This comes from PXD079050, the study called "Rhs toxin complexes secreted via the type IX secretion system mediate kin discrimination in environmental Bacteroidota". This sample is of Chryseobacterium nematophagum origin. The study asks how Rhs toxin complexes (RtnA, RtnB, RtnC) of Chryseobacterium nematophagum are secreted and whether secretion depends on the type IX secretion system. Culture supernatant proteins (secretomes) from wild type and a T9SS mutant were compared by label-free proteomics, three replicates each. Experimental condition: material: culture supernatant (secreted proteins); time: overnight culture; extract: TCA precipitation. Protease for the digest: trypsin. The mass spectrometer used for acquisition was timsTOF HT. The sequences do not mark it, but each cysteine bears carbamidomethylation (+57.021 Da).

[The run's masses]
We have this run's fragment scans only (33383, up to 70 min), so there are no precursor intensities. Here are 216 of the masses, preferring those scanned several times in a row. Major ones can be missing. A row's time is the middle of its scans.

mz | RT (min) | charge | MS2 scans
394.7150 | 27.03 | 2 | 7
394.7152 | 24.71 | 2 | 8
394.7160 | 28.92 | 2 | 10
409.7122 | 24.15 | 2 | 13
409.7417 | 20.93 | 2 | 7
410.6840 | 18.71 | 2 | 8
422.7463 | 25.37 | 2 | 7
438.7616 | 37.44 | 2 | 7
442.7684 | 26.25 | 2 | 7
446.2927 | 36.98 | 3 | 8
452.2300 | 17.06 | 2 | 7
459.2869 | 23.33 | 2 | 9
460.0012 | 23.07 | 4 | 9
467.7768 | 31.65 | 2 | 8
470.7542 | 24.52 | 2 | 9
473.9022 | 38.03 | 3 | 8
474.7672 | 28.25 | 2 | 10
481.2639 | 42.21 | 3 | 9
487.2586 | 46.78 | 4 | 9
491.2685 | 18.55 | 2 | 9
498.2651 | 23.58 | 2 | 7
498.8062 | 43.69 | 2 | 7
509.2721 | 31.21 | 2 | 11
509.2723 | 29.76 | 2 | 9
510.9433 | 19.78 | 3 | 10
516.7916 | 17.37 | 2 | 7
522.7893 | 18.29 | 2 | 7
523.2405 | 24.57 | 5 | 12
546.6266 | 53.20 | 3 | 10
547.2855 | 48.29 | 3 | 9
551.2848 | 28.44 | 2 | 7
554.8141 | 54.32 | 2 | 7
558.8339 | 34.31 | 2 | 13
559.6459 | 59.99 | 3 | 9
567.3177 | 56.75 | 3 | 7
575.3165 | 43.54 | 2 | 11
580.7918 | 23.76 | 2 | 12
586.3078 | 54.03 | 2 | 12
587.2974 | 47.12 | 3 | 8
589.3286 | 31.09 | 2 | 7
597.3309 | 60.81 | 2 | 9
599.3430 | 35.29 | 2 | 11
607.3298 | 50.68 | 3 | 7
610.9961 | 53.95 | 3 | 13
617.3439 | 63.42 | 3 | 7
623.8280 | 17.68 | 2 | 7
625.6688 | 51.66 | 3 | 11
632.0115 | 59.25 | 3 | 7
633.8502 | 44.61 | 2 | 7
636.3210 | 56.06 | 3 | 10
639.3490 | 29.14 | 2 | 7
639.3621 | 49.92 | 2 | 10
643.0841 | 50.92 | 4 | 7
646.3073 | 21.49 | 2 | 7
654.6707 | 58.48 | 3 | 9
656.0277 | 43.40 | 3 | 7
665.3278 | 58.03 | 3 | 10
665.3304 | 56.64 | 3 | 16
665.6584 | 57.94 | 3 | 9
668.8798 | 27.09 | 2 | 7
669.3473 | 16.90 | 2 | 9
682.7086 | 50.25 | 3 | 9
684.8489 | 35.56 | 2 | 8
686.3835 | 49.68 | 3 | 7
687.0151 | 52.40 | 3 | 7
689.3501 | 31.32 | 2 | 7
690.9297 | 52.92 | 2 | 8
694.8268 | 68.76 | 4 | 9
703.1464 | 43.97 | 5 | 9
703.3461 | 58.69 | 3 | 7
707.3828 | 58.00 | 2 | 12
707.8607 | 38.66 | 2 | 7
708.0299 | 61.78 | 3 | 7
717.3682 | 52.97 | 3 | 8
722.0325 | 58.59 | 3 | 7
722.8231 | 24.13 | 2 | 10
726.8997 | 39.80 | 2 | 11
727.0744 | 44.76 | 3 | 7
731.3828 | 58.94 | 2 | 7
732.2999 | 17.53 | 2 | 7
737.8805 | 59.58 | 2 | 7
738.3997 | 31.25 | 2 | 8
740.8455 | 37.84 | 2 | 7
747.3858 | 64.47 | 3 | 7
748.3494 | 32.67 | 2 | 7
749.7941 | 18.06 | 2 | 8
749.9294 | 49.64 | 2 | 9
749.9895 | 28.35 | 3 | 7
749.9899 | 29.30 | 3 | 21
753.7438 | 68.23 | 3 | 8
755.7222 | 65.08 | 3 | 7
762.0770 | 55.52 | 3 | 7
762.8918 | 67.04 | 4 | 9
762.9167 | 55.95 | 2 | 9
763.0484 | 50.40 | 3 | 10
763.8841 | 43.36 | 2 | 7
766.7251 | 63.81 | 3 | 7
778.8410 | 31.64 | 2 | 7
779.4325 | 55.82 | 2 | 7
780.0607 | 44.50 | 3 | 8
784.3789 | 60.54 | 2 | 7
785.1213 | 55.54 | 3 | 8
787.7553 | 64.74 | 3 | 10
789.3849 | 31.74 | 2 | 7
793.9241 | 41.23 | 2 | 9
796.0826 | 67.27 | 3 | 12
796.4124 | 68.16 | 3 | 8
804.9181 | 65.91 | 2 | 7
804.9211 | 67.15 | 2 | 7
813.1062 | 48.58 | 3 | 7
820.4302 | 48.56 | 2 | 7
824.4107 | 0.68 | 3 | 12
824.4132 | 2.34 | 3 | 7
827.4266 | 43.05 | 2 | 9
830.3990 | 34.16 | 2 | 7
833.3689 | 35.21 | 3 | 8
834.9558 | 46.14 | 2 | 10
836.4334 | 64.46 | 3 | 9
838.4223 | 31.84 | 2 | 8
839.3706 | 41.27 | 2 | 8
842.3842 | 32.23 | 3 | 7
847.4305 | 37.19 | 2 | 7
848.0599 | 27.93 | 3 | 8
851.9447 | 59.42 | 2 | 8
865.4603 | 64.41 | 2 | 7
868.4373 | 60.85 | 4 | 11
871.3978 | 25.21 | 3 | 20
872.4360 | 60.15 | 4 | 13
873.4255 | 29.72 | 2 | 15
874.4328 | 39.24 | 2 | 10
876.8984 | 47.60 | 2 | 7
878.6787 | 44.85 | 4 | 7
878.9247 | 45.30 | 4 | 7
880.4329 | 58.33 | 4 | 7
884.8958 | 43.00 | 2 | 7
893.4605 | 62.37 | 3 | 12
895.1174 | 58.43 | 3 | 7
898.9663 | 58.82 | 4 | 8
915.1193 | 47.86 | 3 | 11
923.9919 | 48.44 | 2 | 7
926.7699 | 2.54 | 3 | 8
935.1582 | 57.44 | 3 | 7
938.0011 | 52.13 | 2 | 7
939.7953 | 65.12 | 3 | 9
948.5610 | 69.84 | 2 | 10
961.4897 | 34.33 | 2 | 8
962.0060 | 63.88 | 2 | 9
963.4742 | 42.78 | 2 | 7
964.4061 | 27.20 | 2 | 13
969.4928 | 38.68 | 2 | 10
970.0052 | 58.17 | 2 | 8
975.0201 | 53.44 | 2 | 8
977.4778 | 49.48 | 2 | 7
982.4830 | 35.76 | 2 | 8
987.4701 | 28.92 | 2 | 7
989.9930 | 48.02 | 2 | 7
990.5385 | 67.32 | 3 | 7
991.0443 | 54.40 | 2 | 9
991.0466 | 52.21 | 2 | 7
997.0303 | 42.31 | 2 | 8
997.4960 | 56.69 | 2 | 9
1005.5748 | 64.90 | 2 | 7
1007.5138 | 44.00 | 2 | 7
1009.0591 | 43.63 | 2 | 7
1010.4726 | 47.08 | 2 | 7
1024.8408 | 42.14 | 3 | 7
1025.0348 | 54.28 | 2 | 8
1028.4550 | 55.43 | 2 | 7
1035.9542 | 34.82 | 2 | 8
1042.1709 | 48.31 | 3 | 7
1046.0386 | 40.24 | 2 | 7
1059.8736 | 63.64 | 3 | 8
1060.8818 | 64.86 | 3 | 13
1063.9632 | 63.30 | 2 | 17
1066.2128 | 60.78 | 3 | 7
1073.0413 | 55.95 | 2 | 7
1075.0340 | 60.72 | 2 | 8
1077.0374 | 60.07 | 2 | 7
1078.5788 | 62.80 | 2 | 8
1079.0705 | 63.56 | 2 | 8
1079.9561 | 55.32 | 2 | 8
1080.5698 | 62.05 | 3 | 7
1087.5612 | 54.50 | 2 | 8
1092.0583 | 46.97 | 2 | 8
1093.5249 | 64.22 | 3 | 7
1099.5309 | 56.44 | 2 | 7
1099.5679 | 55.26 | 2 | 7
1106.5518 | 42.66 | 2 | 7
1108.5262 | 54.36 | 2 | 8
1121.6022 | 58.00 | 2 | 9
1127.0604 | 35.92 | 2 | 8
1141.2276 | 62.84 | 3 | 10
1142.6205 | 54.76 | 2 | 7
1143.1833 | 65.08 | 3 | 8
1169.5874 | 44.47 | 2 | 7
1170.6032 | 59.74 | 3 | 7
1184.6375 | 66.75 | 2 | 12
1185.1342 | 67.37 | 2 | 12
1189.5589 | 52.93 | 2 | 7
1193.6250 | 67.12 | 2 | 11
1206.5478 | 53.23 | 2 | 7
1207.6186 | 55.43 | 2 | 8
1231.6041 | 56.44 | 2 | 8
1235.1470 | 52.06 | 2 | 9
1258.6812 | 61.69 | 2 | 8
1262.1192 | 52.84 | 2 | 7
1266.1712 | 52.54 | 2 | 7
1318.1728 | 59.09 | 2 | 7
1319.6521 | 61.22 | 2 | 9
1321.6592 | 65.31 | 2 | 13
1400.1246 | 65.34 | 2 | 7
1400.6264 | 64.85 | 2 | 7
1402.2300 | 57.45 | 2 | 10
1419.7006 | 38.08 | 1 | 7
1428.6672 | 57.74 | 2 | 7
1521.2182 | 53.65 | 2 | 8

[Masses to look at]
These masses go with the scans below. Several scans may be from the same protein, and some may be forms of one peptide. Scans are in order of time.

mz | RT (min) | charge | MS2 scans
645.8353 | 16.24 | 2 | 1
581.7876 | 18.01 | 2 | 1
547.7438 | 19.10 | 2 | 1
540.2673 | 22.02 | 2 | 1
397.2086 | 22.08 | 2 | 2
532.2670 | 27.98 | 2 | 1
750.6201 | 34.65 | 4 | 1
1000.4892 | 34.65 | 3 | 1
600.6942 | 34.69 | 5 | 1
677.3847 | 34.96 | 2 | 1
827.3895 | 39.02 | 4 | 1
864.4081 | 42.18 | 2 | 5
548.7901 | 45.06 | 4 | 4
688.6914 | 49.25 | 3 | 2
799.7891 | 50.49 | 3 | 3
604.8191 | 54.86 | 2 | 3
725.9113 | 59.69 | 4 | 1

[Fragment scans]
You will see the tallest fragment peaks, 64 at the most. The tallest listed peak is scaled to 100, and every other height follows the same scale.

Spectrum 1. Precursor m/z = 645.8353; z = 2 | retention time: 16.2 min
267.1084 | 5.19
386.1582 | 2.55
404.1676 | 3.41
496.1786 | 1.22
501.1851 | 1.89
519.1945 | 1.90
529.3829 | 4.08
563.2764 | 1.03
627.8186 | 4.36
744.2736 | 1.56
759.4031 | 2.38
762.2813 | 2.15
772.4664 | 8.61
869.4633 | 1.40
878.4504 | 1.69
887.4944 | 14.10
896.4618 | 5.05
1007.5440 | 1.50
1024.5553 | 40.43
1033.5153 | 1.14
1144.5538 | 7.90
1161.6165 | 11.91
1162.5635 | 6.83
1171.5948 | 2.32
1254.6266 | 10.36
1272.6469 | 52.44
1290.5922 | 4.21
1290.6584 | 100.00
Explained peaks:
| m/z | ion |
|---|---|
| 529.3829 | y4 |
| 772.4664 | y6 +QD |
| 887.4944 | y7 +D |
| 1024.5553 | y8 +H |
| 1161.6165 | y9 +H |
| 267.1084 | b2 +EH |
| 404.1676 | b3 +H |
| 519.1945 | b4 +D |
| 762.2813 | b6 +QD |
| 1144.5538 | b9 +IIR |
| 386.1582 | b3-H2O |
| 501.1851 | b4-H2O |
| 744.2736 | b6-H2O |
| 1290.6584 | prec |
| 496.1786 | internal-HDQD |
Matches:
- EHHDQDIIRK (0.99)
Source protein: Enoyl-CoA hydratase (D1632_04580, A0A3M7LEN0)

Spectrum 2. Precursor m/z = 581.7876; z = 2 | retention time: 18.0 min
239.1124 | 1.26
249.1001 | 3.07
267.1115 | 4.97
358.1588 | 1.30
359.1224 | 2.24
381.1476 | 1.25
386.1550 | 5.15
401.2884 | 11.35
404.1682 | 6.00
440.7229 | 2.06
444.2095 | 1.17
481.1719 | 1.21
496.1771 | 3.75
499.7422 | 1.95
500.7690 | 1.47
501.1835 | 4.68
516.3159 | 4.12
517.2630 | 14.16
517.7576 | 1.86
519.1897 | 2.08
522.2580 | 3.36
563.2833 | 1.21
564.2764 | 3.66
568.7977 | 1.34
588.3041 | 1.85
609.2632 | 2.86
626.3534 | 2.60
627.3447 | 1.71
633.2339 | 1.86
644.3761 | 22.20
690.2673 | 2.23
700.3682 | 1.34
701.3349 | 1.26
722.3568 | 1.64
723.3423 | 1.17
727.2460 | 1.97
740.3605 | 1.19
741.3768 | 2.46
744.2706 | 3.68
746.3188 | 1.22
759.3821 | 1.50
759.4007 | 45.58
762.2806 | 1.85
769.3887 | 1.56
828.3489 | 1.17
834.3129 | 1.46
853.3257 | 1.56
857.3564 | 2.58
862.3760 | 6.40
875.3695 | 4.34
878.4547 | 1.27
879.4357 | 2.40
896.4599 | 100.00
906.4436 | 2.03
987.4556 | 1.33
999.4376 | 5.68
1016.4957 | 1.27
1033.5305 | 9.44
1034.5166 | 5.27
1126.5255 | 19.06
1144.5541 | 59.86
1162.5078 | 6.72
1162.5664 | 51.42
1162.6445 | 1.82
Relative to scan 1, this peptide measures about 128.10 Da lighter. The peaks in common include scan 1's b2, b3, b4 and b6. Moved by the same mass: that scan's y4 to 401.2884 (y3 here), y6 to 644.3761 (y5 here), y7 to 759.4007 (y6 here), y8 to 896.4599 (y7 here), y9 to 1033.5305 (y8 here).
Explained peaks:
| m/z | ion |
|---|---|
| 401.2884 | y3 +IIR |
| 516.3159 | y4 +D |
| 644.3761 | y5 +Q |
| 759.4007 | y6 +D |
| 896.4599 | y7 +H |
| 1033.5305 | y8 +H |
| 517.2630 | y8++ |
| 267.1115 | b2 +EH |
| 404.1682 | b3 +H |
| 519.1897 | b4 +D |
| 762.2806 | b6 +QD |
| 875.3695 | b7 +I |
| 627.3447 | y5-NH3 |
| 878.4547 | y7-H2O |
| 879.4357 | y7-NH3 |
| 1016.4957 | y8-NH3 |
| 249.1001 | b2-H2O |
| 386.1550 | b3-H2O |
| 501.1835 | b4-H2O |
| 744.2706 | b6-H2O |
| 857.3564 | b7-H2O |
| 239.1124 | a2 |
| 1162.5664 | prec |
| 359.1224 | internal-DQD |
| 496.1771 | internal-HDQD |
Matches:
- EHHDQDIIR (0.99)
Source protein: Enoyl-CoA hydratase (D1632_04580, A0A3M7LEN0)

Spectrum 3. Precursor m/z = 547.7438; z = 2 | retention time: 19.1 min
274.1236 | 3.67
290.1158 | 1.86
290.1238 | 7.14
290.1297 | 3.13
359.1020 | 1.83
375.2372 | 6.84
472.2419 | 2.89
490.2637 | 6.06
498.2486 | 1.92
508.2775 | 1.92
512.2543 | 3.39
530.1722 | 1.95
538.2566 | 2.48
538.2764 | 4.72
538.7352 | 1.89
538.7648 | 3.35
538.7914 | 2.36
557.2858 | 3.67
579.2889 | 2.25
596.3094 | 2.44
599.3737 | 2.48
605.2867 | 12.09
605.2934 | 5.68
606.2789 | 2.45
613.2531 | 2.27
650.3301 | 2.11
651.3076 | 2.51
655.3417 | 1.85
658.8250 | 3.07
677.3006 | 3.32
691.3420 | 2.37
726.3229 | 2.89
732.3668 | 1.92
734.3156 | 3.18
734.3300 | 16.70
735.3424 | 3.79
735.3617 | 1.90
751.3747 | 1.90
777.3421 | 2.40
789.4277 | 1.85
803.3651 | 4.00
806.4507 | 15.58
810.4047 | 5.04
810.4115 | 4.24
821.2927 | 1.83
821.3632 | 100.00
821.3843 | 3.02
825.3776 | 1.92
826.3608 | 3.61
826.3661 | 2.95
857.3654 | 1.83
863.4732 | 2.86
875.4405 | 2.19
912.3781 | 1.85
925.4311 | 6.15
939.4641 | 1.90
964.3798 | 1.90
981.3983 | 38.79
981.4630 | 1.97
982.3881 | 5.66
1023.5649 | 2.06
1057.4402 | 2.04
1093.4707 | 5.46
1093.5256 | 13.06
Explained peaks:
| m/z | ion |
|---|---|
| 375.2372 | y3 +TVR |
| 490.2637 | y4 +D |
| 605.2867 | y5 +D |
| 734.3300 | y6 +E |
| 821.3632 | y7 +S |
| 981.3983 | y8 +C |
| 274.1236 | b2 +LC |
| 821.2927 | b7 |
| 803.3651 | y7-H2O |
| 964.3798 | y8-NH3 |
| 538.7352 | prec-H2O++ |
Matches:
- LCSEDDTVR (0.99)
Source protein: Enoyl-CoA hydratase (D1632_04580, A0A3M7LEN0)

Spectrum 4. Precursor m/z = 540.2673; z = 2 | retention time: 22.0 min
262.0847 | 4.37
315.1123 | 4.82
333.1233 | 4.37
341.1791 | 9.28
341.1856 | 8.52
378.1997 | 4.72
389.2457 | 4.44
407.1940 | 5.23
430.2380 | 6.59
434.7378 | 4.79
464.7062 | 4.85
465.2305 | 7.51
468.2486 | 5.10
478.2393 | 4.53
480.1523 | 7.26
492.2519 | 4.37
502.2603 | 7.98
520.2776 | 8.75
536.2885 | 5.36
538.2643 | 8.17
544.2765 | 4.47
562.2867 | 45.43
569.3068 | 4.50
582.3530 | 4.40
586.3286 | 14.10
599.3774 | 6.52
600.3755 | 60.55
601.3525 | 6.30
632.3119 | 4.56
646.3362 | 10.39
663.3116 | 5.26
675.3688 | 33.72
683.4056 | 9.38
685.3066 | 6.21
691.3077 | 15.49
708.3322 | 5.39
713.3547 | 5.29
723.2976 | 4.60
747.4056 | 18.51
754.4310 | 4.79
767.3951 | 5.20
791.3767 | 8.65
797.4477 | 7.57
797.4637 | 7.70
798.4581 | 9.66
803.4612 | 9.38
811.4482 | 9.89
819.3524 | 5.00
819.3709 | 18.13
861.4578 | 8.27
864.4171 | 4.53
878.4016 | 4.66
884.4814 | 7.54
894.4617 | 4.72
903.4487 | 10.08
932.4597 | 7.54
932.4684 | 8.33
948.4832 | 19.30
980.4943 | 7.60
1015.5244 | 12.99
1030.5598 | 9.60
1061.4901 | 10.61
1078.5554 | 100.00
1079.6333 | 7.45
Explained peaks:
| m/z | ion |
|---|---|
| 600.3755 | y6 |
| 747.4056 | y7 +M[Oxidation] |
| 861.4578 | y8 +N |
| 948.4832 | y9 +S |
| 333.1233 | b3 +MSN |
| 480.1523 | b4 +M[Oxidation] |
| 582.3530 | y6-H2O |
| 683.4056 | y7-CH4SO |
| 797.4477 | y8-CH4SO |
| 884.4814 | y9-CH4SO |
| 315.1123 | b3-H2O |
Matches:
- MSNM[Oxidation]PTAAIK (0.90)
Source protein: Enoyl-CoA hydratase (D1632_04580, A0A3M7LEN0)

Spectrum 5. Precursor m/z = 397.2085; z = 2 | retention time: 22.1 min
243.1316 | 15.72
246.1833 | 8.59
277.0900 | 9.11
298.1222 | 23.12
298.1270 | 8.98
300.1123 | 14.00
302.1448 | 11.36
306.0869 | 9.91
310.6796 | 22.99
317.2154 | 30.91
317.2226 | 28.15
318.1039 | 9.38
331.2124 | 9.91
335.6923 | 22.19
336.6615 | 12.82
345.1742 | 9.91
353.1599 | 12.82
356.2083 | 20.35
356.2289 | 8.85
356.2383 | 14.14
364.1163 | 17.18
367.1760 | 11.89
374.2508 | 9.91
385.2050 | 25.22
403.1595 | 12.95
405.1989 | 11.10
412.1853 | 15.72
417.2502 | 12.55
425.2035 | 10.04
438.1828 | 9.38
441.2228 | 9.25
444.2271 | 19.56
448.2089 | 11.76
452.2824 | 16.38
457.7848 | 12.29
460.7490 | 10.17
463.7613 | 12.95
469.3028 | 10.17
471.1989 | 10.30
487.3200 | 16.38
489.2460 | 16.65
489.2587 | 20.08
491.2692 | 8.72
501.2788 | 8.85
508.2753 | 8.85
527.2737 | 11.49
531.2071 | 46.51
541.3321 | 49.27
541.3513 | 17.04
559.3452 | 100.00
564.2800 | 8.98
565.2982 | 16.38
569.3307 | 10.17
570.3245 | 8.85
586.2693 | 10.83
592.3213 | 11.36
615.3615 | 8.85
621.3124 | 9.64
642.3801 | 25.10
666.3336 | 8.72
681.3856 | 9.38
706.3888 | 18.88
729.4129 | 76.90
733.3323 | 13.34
Explained peaks:
| m/z | ion |
|---|---|
| 317.2154 | y3 +LGK |
| 559.3452 | y5 +EI |
| 706.3888 | y6 +M[Oxidation] |
| 364.1163 | b3 +SM[Oxidation]E |
| 541.3321 | y5-H2O |
| 642.3801 | y6-CH4SO |
| 345.1742 | y6-NH3++ |
Matches:
- SM[Oxidation]EILGK (0.95)
Source protein: Enoyl-CoA hydratase (D1632_04580, A0A3M7LEN0)

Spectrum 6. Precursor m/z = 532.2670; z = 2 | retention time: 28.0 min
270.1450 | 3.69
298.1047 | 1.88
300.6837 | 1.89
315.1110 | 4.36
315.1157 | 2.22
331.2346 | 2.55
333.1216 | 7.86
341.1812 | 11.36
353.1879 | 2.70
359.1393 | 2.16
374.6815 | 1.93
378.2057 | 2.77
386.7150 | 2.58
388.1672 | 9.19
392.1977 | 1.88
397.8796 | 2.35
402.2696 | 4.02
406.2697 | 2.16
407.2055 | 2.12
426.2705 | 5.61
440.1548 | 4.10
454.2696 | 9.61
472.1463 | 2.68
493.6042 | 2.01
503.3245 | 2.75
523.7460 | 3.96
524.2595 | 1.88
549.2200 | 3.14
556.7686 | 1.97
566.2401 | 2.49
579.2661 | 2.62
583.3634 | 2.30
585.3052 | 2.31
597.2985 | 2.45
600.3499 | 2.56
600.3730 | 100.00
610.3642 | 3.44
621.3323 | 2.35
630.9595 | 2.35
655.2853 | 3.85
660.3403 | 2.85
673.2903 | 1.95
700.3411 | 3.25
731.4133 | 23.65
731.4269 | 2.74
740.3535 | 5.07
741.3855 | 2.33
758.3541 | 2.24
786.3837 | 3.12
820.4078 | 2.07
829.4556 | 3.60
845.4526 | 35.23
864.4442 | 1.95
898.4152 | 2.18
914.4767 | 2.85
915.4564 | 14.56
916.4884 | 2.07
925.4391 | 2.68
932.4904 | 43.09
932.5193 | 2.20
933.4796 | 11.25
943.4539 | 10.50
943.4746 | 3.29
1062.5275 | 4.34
Relative to scan 4, this peptide measures about 16.00 Da lighter. Shared peaks include scan 4's b3 and y6. Moved by the same mass: that scan's y7 to 731.4133, y8 to 845.4526, y9 to 932.4904.
Explained peaks:
| m/z | ion |
|---|---|
| 331.2346 | y3 +AIK |
| 402.2696 | y4 +A |
| 503.3245 | y5 +T |
| 600.3730 | y6 +P |
| 300.6837 | y6++ |
| 731.4133 | y7 +M |
| 845.4526 | y8 +N |
| 932.4904 | y9 +S |
| 333.1216 | b3 +MSN |
| 914.4767 | y9-H2O |
| 915.4564 | y9-NH3 |
| 315.1110 | b3-H2O |
| 523.7460 | prec-NH3++ |
| 270.1450 | internal-PTA |
| 341.1812 | internal-PTAA |
| 454.2696 | internal-PTAAI |
Matches:
- MSNMPTAAIK (0.99)
Source protein: Enoyl-CoA hydratase (D1632_04580, A0A3M7LEN0)

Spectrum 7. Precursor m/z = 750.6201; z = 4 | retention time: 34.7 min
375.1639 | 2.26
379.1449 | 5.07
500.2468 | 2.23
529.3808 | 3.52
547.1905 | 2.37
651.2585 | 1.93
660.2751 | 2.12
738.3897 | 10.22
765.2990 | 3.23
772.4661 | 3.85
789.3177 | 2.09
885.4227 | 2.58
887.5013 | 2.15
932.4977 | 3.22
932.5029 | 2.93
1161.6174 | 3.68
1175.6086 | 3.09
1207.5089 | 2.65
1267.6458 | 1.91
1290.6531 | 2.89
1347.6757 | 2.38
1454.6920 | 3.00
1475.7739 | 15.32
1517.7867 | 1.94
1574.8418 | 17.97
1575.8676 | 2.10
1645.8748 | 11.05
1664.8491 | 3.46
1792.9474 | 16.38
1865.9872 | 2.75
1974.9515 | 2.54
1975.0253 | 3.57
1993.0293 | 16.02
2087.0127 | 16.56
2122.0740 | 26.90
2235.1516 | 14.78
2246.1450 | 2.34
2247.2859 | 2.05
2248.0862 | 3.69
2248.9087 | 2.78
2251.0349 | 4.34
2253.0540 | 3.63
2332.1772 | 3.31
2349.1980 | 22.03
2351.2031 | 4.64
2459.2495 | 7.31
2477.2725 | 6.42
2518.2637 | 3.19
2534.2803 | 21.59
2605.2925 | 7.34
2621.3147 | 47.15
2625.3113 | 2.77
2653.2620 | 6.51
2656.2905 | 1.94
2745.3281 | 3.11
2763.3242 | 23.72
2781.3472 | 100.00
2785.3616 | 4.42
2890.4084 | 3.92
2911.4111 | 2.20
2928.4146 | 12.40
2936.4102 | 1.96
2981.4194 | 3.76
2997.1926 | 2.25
Against scan 1, the neutral mass is about 1708.80 Da heavier. The peaks in common include that scan's y4, y6, y7 and y9.
Explained peaks:
| m/z | ion |
|---|---|
| 529.3808 | y4 |
| 772.4661 | y6 +QD |
| 887.5013 | y7 +D |
| 1161.6174 | y9 +HH |
| 1290.6531 | y10 +E |
| 1475.7739 | y12 +GK |
| 738.3897 | y12++ |
| 1574.8418 | y13 +V |
| 1645.8748 | y14 +A |
| 1792.9474 | y15 +F |
| 932.4977 | y16++ +A |
| 1993.0293 | y17 +E |
| 2122.0740 | y18 +E |
| 2235.1516 | y19 +L |
| 2349.1980 | y20 +N |
| 2477.2725 | y21 +Q |
| 2534.2803 | y22 +G |
| 1267.6458 | y22++ |
| 2621.3147 | y23 +S |
| 2781.3472 | y24 +C |
| 2928.4146 | y25 +F |
| 379.1449 | b3 +AFC |
| 651.2585 | b6 +SGQ |
| 765.2990 | b7 +N |
| 1207.5089 | b11 |
| 1975.0253 | y17-H2O |
| 2332.1772 | y20-NH3 |
| 2459.2495 | y21-H2O |
| 2763.3242 | y24-H2O |
| 2911.4111 | y25-NH3 |
Matches:
- AFCSGQNLEEAFAVGKEHHDQDIIRK (0.99)
Source protein: Enoyl-CoA hydratase (D1632_04580, A0A3M7LEN0)

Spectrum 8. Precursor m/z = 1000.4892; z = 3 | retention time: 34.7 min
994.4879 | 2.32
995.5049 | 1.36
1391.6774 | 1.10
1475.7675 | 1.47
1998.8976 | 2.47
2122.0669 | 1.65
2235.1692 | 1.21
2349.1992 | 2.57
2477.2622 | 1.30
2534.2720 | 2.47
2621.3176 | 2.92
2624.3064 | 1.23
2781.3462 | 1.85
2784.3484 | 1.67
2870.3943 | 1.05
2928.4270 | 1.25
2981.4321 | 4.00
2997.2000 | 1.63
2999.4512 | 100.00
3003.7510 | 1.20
The same neutral mass as scan 7, at another charge and at about the same time. Recurring here: that scan's y18, y19, y20, y21, y22, y23, y24 and y25.
Explained peaks:
| m/z | ion |
|---|---|
| 1475.7675 | y12 |
| 2122.0669 | y18 |
| 2235.1692 | y19 +L |
| 2349.1992 | y20 +N |
| 2477.2622 | y21 +Q |
| 2534.2720 | y22 +G |
| 2621.3176 | y23 +S |
| 2781.3462 | y24 +C |
| 2928.4270 | y25 +F |
| 994.4879 | prec-H2O+++ |
| 2999.4512 | prec |
Matches:
- AFCSGQNLEEAFAVGKEHHDQDIIRK (0.90)
Source protein: Enoyl-CoA hydratase (D1632_04580, A0A3M7LEN0)

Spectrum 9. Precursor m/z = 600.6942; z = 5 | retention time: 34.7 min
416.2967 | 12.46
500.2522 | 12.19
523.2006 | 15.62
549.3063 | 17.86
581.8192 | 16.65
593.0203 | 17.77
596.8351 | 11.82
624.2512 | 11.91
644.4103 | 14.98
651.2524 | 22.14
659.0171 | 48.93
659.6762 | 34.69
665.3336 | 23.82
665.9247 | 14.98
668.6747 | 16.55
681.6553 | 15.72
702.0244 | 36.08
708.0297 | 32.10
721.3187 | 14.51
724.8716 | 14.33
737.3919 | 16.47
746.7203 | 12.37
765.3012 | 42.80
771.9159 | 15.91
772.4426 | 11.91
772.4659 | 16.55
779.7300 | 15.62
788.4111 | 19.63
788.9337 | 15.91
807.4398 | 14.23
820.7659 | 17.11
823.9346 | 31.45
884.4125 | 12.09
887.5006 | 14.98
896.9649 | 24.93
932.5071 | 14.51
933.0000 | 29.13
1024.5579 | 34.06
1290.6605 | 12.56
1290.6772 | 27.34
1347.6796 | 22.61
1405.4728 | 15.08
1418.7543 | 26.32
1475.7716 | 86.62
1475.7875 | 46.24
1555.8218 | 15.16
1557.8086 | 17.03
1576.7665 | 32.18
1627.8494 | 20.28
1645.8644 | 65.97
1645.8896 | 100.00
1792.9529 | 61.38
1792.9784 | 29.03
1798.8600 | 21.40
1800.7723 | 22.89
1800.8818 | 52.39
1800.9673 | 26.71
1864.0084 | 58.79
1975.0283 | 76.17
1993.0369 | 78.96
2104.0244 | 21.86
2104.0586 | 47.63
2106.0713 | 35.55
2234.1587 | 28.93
Same neutral mass as scan 7, in a different charge state and at about the same time. Recurring here: that scan's y6, y7, y10, y12, y14, y15, y16++ and y17.
Explained peaks:
| m/z | ion |
|---|---|
| 416.2967 | y3 +IRK |
| 644.4103 | y5 +DI |
| 772.4659 | y6 +Q |
| 887.5006 | y7 +D |
| 1024.5579 | y8 +H |
| 1290.6605 | y10 +EH |
| 1418.7543 | y11 +K |
| 1475.7716 | y12 +G |
| 1645.8644 | y14 +AV |
| 549.3063 | y14+++ |
| 1792.9529 | y15 +F |
| 896.9649 | y15++ |
| 1864.0084 | y16 +A |
| 932.5071 | y16++ |
| 1993.0369 | y17 +E |
| 708.0297 | y18+++ +E |
| 523.2006 | b5 |
| 651.2524 | b6 +Q |
| 765.3012 | b7 +N |
| 1557.8086 | y13-NH3 |
| 1627.8494 | y14-H2O |
| 1975.0283 | y17-H2O |
| 2104.0586 | y18-H2O |
Matches:
- AFCSGQNLEEAFAVGKEHHDQDIIRK (0.99)
Source protein: Enoyl-CoA hydratase (D1632_04580, A0A3M7LEN0)

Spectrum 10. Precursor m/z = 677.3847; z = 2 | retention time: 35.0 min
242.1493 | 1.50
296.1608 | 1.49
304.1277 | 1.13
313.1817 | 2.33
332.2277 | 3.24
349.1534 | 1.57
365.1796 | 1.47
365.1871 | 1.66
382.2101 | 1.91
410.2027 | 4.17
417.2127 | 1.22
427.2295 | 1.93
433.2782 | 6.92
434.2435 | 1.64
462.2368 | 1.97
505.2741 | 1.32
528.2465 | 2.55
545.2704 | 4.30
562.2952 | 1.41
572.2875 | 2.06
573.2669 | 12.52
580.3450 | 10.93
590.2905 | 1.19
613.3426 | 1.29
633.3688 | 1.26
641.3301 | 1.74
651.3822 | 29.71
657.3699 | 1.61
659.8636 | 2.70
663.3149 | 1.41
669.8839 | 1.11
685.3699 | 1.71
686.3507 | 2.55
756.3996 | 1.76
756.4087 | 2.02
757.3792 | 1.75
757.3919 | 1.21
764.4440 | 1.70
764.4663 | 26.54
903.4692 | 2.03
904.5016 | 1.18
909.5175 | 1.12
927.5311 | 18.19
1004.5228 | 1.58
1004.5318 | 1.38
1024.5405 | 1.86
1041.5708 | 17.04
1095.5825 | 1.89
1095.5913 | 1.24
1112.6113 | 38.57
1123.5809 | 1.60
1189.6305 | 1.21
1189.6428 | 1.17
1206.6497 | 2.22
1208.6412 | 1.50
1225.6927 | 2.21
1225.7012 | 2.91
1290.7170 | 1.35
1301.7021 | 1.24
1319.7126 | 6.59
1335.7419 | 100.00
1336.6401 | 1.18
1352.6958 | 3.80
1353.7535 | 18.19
Explained peaks:
| m/z | ion |
|---|---|
| 332.2277 | y3 +GKK |
| 433.2782 | y4 +T |
| 580.3450 | y5 +F |
| 651.3822 | y6 +A |
| 764.4663 | y7 +L |
| 927.5311 | y8 +Y |
| 1041.5708 | y9 +N |
| 1112.6113 | y10 +A |
| 1225.6927 | y11 +L |
| 613.3426 | y11++ |
| 242.1493 | b2 +QL |
| 313.1817 | b3 +A |
| 427.2295 | b4 +N |
| 590.2905 | b5 +Y |
| 633.3688 | y6-H2O |
| 909.5175 | y8-H2O |
| 1024.5405 | y9-NH3 |
| 1095.5825 | y10-NH3 |
| 296.1608 | b3-NH3 |
| 410.2027 | b4-NH3 |
| 572.2875 | b5-H2O |
| 573.2669 | b5-NH3 |
| 685.3699 | b6-H2O |
| 686.3507 | b6-NH3 |
| 756.3996 | b7-H2O |
| 757.3919 | b7-NH3 |
| 903.4692 | b8-H2O |
| 1004.5228 | b9-H2O |
| 1189.6305 | b11-H2O |
| 562.2952 | a5 |
| 1353.7535 | prec |
| 349.1534 | internal-ANY |
| 462.2368 | internal-LANY |
Matches:
- QLANYLAFTGKK (0.99)
Source protein: Enoyl-CoA hydratase (D1632_04580, A0A3M7LEN0)

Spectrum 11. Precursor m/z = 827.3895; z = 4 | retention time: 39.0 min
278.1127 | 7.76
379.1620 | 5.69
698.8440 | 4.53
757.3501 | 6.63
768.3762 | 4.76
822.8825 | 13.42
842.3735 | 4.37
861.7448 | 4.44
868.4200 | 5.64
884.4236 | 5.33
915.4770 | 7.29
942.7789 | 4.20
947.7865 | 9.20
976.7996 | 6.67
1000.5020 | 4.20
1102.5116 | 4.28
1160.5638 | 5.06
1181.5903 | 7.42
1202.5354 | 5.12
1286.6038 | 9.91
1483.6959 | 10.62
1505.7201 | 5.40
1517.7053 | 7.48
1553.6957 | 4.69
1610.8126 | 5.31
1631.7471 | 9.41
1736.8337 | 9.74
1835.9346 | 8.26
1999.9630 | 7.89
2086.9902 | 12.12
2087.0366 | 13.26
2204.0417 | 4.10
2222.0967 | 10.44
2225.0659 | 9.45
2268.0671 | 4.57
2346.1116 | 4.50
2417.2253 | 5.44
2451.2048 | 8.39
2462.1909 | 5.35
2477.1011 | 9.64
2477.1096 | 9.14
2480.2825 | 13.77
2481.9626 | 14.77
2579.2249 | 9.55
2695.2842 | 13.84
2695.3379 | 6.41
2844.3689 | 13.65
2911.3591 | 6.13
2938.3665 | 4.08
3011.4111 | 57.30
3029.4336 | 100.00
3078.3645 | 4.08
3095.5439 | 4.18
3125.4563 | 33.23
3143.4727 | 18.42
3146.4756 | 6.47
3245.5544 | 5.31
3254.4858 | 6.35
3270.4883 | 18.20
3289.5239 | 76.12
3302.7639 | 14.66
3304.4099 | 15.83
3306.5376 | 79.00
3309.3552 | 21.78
Explained peaks:
| m/z | ion |
|---|---|
| 915.4770 | y9 |
| 1181.5903 | y11 +HE |
| 698.8440 | y13++ +NT |
| 1999.9630 | y18 |
| 1000.5020 | y18++ |
| 2086.9902 | y19 +S |
| 2451.2048 | y22 +NLH |
| 947.7865 | y25+++ +FNE |
| 3029.4336 | y27 +TS |
| 3143.4727 | y28 +N |
| 278.1127 | b2 +YN |
| 379.1620 | b3 +T |
| 842.3735 | b14++ |
| 976.7996 | b26+++ |
| 1160.5638 | y21-NH3++ |
| 3011.4111 | y27-H2O |
| 3125.4563 | y28-H2O |
| 1202.5354 | b10-H2O |
| 2911.3591 | b26-NH3 |
| 822.8825 | prec-H2O++++ |
| 3306.5376 | prec |
Matches:
- YNTSFNENLHSYVNNINTHEGGTHLAGFR (0.90)
Source protein: DNA gyrase subunit B (gyrB, A0A3M7LE04)

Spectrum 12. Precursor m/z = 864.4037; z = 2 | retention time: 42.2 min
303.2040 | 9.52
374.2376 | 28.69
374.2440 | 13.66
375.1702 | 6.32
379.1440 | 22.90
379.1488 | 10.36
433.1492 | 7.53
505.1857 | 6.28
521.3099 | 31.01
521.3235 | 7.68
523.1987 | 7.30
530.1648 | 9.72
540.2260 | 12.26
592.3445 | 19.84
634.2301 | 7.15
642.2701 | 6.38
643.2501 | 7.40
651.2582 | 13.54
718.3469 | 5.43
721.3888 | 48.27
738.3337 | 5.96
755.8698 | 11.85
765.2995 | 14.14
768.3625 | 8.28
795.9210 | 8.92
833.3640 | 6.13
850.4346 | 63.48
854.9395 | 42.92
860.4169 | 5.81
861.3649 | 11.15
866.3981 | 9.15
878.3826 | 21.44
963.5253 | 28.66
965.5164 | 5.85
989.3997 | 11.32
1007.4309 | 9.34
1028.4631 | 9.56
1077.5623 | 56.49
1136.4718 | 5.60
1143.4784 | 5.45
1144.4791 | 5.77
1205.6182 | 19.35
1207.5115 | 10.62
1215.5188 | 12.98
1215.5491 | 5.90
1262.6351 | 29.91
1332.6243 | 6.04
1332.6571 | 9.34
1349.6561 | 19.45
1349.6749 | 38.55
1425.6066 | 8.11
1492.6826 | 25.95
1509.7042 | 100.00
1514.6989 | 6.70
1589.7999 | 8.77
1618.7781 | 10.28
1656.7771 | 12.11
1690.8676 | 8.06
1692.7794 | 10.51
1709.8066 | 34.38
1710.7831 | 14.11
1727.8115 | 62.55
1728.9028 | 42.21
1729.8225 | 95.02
Compared with scan 9, this peptide measures about 1271.64 Da lighter. The peaks in common include that scan's b5, b6 and b7. Moved by the same mass: that scan's y15 to 521.3099 (y5 here), y17 to 721.3888 (y7 here).
Explained peaks:
| m/z | ion |
|---|---|
| 303.2040 | y3 +VGK |
| 374.2376 | y4 +A |
| 521.3099 | y5 +F |
| 592.3445 | y6 +A |
| 721.3888 | y7 +E |
| 850.4346 | y8 +E |
| 963.5253 | y9 +L |
| 1077.5623 | y10 +N |
| 1205.6182 | y11 +Q |
| 1262.6351 | y12 +G |
| 1349.6749 | y13 +S |
| 1509.7042 | y14 +C |
| 1656.7771 | y15 +F |
| 379.1440 | b3 +AFC |
| 523.1987 | b5 +SG |
| 651.2582 | b6 +Q |
| 765.2995 | b7 +N |
| 878.3826 | b8 +L |
| 1007.4309 | b9 +E |
| 1136.4718 | b10 +E |
| 1207.5115 | b11 +A |
| 1425.6066 | b13 +FA |
| 1332.6571 | y13-NH3 |
| 1492.6826 | y14-NH3 |
| 505.1857 | b5-H2O |
| 634.2301 | b6-NH3 |
| 861.3649 | b8-NH3 |
| 1727.8115 | prec |
| 433.1492 | internal-CSGQ |
Matches:
- AFCSGQNLEEAFAVGK (0.99)
Source protein: Enoyl-CoA hydratase (D1632_04580, A0A3M7LEN0)

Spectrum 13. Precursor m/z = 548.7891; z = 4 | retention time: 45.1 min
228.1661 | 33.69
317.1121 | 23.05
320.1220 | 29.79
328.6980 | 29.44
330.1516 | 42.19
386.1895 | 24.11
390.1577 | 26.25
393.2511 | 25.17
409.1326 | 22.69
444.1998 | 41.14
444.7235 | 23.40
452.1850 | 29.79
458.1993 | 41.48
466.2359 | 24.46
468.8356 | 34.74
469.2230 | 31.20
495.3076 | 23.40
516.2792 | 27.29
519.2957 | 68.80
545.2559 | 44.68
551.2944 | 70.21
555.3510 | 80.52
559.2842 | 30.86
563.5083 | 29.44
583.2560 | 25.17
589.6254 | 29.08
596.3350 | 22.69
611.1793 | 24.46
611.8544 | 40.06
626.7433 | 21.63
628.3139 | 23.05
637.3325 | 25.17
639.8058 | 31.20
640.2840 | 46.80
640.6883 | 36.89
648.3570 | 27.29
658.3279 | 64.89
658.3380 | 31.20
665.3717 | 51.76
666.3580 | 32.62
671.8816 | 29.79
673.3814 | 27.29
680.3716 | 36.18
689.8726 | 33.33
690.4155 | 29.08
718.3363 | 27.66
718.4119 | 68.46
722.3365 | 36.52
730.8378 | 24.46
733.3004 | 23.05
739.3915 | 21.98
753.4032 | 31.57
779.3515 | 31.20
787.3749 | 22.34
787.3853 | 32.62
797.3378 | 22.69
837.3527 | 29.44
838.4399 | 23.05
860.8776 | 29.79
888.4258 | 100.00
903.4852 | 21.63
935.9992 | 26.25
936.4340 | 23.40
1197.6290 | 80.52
Explained peaks:
| m/z | ion |
|---|---|
| 444.1998 | y3 +HCK |
| 545.2559 | y4 +T |
| 658.3380 | y5 +I |
| 787.3749 | y6 +E |
| 888.4258 | y7 +T |
| 444.7235 | y7++ |
| 1197.6290 | y10 +PLV |
| 555.3510 | b5 |
| 718.4119 | b6 +Y |
| 690.4155 | a6 |
Matches:
- KIVVDYYNPLVTEITHCK (0.90)
Source protein: Enoyl-CoA hydratase (D1632_04580, A0A3M7LEN0)

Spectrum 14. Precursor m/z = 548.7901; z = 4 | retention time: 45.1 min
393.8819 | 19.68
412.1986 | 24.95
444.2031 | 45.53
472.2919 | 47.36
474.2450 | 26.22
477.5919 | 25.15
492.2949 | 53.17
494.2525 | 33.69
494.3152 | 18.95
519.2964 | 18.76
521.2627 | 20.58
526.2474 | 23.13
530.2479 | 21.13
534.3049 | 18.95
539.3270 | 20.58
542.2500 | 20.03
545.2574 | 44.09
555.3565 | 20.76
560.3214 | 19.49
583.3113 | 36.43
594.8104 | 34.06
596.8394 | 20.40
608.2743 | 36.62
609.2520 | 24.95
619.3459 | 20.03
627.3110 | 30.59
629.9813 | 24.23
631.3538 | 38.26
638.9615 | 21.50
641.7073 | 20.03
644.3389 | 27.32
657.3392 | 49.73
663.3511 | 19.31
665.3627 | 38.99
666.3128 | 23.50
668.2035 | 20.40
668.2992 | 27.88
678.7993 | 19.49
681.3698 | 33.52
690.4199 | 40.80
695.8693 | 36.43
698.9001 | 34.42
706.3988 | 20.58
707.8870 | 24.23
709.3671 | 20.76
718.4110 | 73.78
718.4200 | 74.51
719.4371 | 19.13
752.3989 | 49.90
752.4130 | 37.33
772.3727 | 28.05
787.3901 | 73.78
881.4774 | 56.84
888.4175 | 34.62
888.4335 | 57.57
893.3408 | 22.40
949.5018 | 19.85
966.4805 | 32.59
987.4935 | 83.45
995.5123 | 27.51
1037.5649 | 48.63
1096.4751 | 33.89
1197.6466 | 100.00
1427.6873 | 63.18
The same precursor as scan 13 and at about the same time. Shared peaks include that scan's b5, b6, y3, y4, y6, y7 and y10.
Explained peaks:
| m/z | ion |
|---|---|
| 444.2031 | y3 +HCK |
| 545.2574 | y4 +T |
| 787.3901 | y6 +EI |
| 888.4175 | y7 +T |
| 987.4935 | y8 +V |
| 494.2525 | y8++ |
| 1197.6466 | y10 +PL |
| 555.3565 | b5 |
| 718.4110 | b6 +Y |
| 881.4774 | b7 +Y |
| 995.5123 | b8 +N |
| 594.8104 | b10-NH3++ |
| 690.4199 | a6 |
Matches:
- KIVVDYYNPLVTEITHCK (0.99)
Source protein: Enoyl-CoA hydratase (D1632_04580, A0A3M7LEN0)

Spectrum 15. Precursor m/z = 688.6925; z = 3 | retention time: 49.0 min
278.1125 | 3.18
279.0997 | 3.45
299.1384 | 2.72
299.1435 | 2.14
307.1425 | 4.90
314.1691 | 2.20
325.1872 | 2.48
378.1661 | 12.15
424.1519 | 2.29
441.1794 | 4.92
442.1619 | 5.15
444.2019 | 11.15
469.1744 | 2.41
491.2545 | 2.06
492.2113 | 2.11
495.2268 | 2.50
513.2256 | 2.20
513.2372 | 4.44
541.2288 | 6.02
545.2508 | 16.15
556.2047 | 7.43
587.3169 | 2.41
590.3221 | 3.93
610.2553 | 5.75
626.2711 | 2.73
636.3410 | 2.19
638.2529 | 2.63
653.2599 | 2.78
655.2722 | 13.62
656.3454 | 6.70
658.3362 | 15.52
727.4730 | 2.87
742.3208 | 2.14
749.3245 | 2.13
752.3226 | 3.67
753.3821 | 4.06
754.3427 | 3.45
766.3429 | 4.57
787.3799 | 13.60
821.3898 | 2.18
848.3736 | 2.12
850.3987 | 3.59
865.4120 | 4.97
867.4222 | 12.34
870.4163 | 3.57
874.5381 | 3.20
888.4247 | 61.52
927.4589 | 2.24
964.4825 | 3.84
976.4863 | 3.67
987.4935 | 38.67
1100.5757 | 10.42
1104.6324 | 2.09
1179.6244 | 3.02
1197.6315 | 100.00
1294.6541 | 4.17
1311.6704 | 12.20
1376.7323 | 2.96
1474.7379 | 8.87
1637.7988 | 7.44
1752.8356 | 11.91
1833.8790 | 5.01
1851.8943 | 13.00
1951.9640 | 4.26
Compared with scan 13, this peptide measures about 128.07 Da lighter. Recurring here: that scan's y3, y4, y5, y6, y7 and y10.
Explained peaks:
| m/z | ion |
|---|---|
| 307.1425 | y2 +CK |
| 444.2019 | y3 +H |
| 545.2508 | y4 +T |
| 658.3362 | y5 +I |
| 787.3799 | y6 +E |
| 888.4247 | y7 +T |
| 987.4935 | y8 +V |
| 1100.5757 | y9 +L |
| 1197.6315 | y10 +P |
| 1311.6704 | y11 +N |
| 656.3454 | y11++ |
| 1474.7379 | y12 +Y |
| 1637.7988 | y13 +Y |
| 1752.8356 | y14 +D |
| 1851.8943 | y15 +V |
| 590.3221 | b5 |
| 753.3821 | b6 +Y |
| 867.4222 | b7 +N |
| 964.4825 | b8 +P |
| 870.4163 | y7-H2O |
| 1179.6244 | y10-H2O |
| 1294.6541 | y11-NH3 |
| 1833.8790 | y15-H2O |
| 850.3987 | b7-NH3 |
| 278.1125 | internal-YN |
| 279.0997 | internal-DY |
| 314.1691 | internal-VVD |
| 325.1872 | internal-NPL |
| 378.1661 | internal-VDY |
| 441.1794 | internal-YYN |
| 442.1619 | internal-DYY |
| 541.2288 | internal-VDYY |
| 556.2047 | internal-DYYN |
Matches:
- IVVDYYNPLVTEITHCK (0.99)
Source protein: Enoyl-CoA hydratase (D1632_04580, A0A3M7LEN0)

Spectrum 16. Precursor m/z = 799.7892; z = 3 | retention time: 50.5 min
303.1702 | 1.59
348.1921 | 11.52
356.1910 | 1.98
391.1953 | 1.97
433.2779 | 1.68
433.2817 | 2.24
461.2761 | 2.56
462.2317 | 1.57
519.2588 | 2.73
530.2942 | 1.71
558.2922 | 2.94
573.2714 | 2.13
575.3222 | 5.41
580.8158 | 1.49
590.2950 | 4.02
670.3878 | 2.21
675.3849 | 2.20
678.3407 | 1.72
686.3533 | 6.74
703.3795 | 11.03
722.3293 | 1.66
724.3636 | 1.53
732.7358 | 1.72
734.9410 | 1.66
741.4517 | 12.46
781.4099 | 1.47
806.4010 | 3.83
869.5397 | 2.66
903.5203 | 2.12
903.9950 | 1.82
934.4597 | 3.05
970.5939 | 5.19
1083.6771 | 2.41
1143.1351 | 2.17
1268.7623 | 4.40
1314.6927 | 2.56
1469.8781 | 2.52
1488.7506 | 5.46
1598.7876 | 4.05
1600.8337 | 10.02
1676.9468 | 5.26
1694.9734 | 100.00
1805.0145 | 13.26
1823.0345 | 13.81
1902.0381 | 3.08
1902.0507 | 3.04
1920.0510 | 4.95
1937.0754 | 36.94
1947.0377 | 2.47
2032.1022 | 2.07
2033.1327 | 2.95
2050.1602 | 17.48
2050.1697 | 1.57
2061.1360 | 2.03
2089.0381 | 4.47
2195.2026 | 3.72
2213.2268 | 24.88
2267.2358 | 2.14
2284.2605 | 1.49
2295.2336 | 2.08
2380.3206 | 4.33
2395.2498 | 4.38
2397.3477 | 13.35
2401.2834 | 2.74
Explained peaks:
| m/z | ion |
|---|---|
| 741.4517 | y7 |
| 869.5397 | y8 +K |
| 970.5939 | y9 +T |
| 1083.6771 | y10 +L |
| 1268.7623 | y12 +NA |
| 734.9410 | y14++ +SL |
| 1694.9734 | y16 +PE |
| 1823.0345 | y17 +Q |
| 1937.0754 | y18 +N |
| 2050.1602 | y19 +L |
| 2213.2268 | y20 +Y |
| 2284.2605 | y21 +A |
| 348.1921 | b3 +IAY |
| 461.2761 | b4 +L |
| 575.3222 | b5 +N |
| 703.3795 | b6 +Q |
| 1676.9468 | y16-H2O |
| 1805.0145 | y17-H2O |
| 2033.1327 | y19-NH3 |
| 2195.2026 | y20-H2O |
| 2267.2358 | y21-NH3 |
| 558.2922 | b5-NH3 |
| 686.3533 | b6-NH3 |
| 903.9950 | b17-H2O++ |
| 1920.0510 | b18-H2O |
| 433.2817 | a4 |
| 675.3849 | a6 |
| 2397.3477 | prec |
| 356.1910 | internal-LNQ |
| 519.2588 | internal-YLNQ |
Matches:
- IAYLNQPESLNALTKPALAELK (0.99)
Source protein: Enoyl-CoA hydratase (D1632_04580, A0A3M7LEN0)

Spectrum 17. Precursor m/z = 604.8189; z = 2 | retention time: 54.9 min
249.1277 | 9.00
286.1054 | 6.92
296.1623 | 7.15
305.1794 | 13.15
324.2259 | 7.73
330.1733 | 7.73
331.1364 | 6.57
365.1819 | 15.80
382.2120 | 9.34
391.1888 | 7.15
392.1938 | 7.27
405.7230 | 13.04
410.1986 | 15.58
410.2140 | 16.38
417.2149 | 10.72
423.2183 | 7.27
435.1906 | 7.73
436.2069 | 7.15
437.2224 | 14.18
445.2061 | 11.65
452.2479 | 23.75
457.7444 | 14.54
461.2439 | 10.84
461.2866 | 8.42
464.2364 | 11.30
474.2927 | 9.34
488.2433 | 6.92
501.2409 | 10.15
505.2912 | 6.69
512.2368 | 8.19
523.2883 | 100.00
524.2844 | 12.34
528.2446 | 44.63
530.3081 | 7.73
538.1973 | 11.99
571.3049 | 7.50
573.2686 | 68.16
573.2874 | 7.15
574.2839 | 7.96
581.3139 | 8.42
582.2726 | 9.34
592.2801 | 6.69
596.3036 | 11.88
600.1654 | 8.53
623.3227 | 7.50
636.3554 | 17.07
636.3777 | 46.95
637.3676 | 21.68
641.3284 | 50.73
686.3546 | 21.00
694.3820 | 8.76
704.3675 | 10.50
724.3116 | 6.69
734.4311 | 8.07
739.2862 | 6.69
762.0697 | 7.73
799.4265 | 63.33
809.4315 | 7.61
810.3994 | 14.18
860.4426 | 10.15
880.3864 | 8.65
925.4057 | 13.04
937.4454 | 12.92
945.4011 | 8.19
Explained peaks:
| m/z | ion |
|---|---|
| 305.1794 | y3 +TGK |
| 452.2479 | y4 +F |
| 523.2883 | y5 +A |
| 636.3777 | y6 +L |
| 799.4265 | y7 +Y |
| 296.1623 | b3 +[Gln->pyro-Glu]-QLA |
| 410.1986 | b4 +N |
| 573.2686 | b5 +Y |
| 686.3546 | b6 +L |
| 392.1938 | b4-H2O |
| 382.2120 | a4 |
| 596.3036 | prec-NH3++ |
Matches:
- [Gln->pyro-Glu]-QLANYLAFTGK (0.99)
Source protein: Enoyl-CoA hydratase (D1632_04580, A0A3M7LEN0)

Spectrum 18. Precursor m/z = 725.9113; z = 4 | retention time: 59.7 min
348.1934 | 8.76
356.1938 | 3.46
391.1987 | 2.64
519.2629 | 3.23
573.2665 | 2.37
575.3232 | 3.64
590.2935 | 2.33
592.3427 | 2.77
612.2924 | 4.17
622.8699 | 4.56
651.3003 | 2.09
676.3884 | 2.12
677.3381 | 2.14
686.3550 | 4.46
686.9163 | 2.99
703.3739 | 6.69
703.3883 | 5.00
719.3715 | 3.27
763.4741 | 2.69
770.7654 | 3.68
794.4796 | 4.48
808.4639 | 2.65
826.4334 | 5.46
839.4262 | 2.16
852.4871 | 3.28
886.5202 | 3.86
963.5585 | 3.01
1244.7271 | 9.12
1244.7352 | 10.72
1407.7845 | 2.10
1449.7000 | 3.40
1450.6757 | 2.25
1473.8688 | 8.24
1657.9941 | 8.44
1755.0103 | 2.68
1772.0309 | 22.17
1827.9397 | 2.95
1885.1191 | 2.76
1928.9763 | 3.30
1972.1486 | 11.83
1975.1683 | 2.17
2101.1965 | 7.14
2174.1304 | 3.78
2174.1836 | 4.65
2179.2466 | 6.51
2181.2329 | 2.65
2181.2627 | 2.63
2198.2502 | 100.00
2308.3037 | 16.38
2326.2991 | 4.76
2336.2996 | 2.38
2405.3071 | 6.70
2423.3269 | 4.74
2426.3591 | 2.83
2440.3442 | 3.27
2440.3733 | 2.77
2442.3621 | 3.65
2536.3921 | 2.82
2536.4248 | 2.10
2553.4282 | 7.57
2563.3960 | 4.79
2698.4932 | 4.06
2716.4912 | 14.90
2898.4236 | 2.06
Relative to scan 16, the neutral mass is about 503.27 Da heavier. Recurring here: that scan's b3, b5 and b6. Shifted by that mass: that scan's y7 to 1244.7271 (y11 here), y9 to 1473.8688 (y13 here), y12 to 1772.0309 (y16 here), y16 to 2198.2502 (y20 here), y17 to 2326.2991 (y21 here).
Explained peaks:
| m/z | ion |
|---|---|
| 763.4741 | y6 |
| 963.5585 | y8 +AE |
| 1244.7271 | y11 +PAL |
| 622.8699 | y11++ |
| 686.9163 | y12++ +K |
| 1473.8688 | y13 +T |
| 1657.9941 | y15 +AL |
| 1772.0309 | y16 +N |
| 886.5202 | y16++ |
| 1885.1191 | y17 +L |
| 1972.1486 | y18 +S |
| 2101.1965 | y19 +E |
| 2198.2502 | y20 +P |
| 2326.2991 | y21 +Q |
| 2440.3442 | y22 +N |
| 2553.4282 | y23 +L |
| 2716.4912 | y24 +Y |
| 348.1934 | b3 +IAY |
| 575.3232 | b5 +LN |
| 703.3739 | b6 +Q |
| 1755.0103 | y16-NH3 |
| 2181.2329 | y20-NH3 |
| 2308.3037 | y21-H2O |
| 2423.3269 | y22-NH3 |
| 2536.3921 | y23-NH3 |
| 2698.4932 | y24-H2O |
| 686.3550 | b6-NH3 |
| 356.1938 | internal-LNQ |
| 391.1987 | internal-YLN |
Matches:
- IAYLNQPESLNALTKPALAELKEFVK (0.99)
Source protein: Enoyl-CoA hydratase (D1632_04580, A0A3M7LEN0)

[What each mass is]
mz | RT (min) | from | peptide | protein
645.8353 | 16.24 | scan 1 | EHHDQDIIRK | Enoyl-CoA hydratase (A0A3M7LEN0)
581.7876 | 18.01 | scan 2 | EHHDQDIIR | Enoyl-CoA hydratase (A0A3M7LEN0)
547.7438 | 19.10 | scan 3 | LCSEDDTVR | Enoyl-CoA hydratase (A0A3M7LEN0)
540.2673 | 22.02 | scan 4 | MSNM[Oxidation]PTAAIK | Enoyl-CoA hydratase (A0A3M7LEN0)
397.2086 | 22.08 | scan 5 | SM[Oxidation]EILGK | Enoyl-CoA hydratase (A0A3M7LEN0)
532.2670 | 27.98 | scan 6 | MSNMPTAAIK | Enoyl-CoA hydratase (A0A3M7LEN0)
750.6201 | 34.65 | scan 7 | AFCSGQNLEEAFAVGKEHHDQDIIRK | Enoyl-CoA hydratase (A0A3M7LEN0)
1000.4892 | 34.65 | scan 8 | AFCSGQNLEEAFAVGKEHHDQDIIRK | Enoyl-CoA hydratase (A0A3M7LEN0)
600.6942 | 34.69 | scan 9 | AFCSGQNLEEAFAVGKEHHDQDIIRK | Enoyl-CoA hydratase (A0A3M7LEN0)
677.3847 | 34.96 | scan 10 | QLANYLAFTGKK | Enoyl-CoA hydratase (A0A3M7LEN0)
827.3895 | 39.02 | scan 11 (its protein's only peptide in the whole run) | YNTSFNENLHSYVNNINTHEGGTHLAGFR | gyrB (rests on one peptide)
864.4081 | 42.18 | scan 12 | AFCSGQNLEEAFAVGK | Enoyl-CoA hydratase (A0A3M7LEN0)
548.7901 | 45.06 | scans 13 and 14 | KIVVDYYNPLVTEITHCK | Enoyl-CoA hydratase (A0A3M7LEN0)
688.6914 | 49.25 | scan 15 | IVVDYYNPLVTEITHCK | Enoyl-CoA hydratase (A0A3M7LEN0)
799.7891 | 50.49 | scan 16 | IAYLNQPESLNALTKPALAELK | Enoyl-CoA hydratase (A0A3M7LEN0)
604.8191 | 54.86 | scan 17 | [Gln->pyro-Glu]-QLANYLAFTGK | Enoyl-CoA hydratase (A0A3M7LEN0)
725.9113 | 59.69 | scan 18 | IAYLNQPESLNALTKPALAELKEFVK | Enoyl-CoA hydratase (A0A3M7LEN0)

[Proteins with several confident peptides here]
- Scans 1, 2, 3, 4, 5, 6, 7, 8, 9, 10, 12, 13, 14, 15, 16, 17 and 18: 13 peptides of Enoyl-CoA hydratase (D1632_04580, A0A3M7LEN0). These scans cover residues 17-51, 61-103, 162-173 and 198-214 of its 266 residues.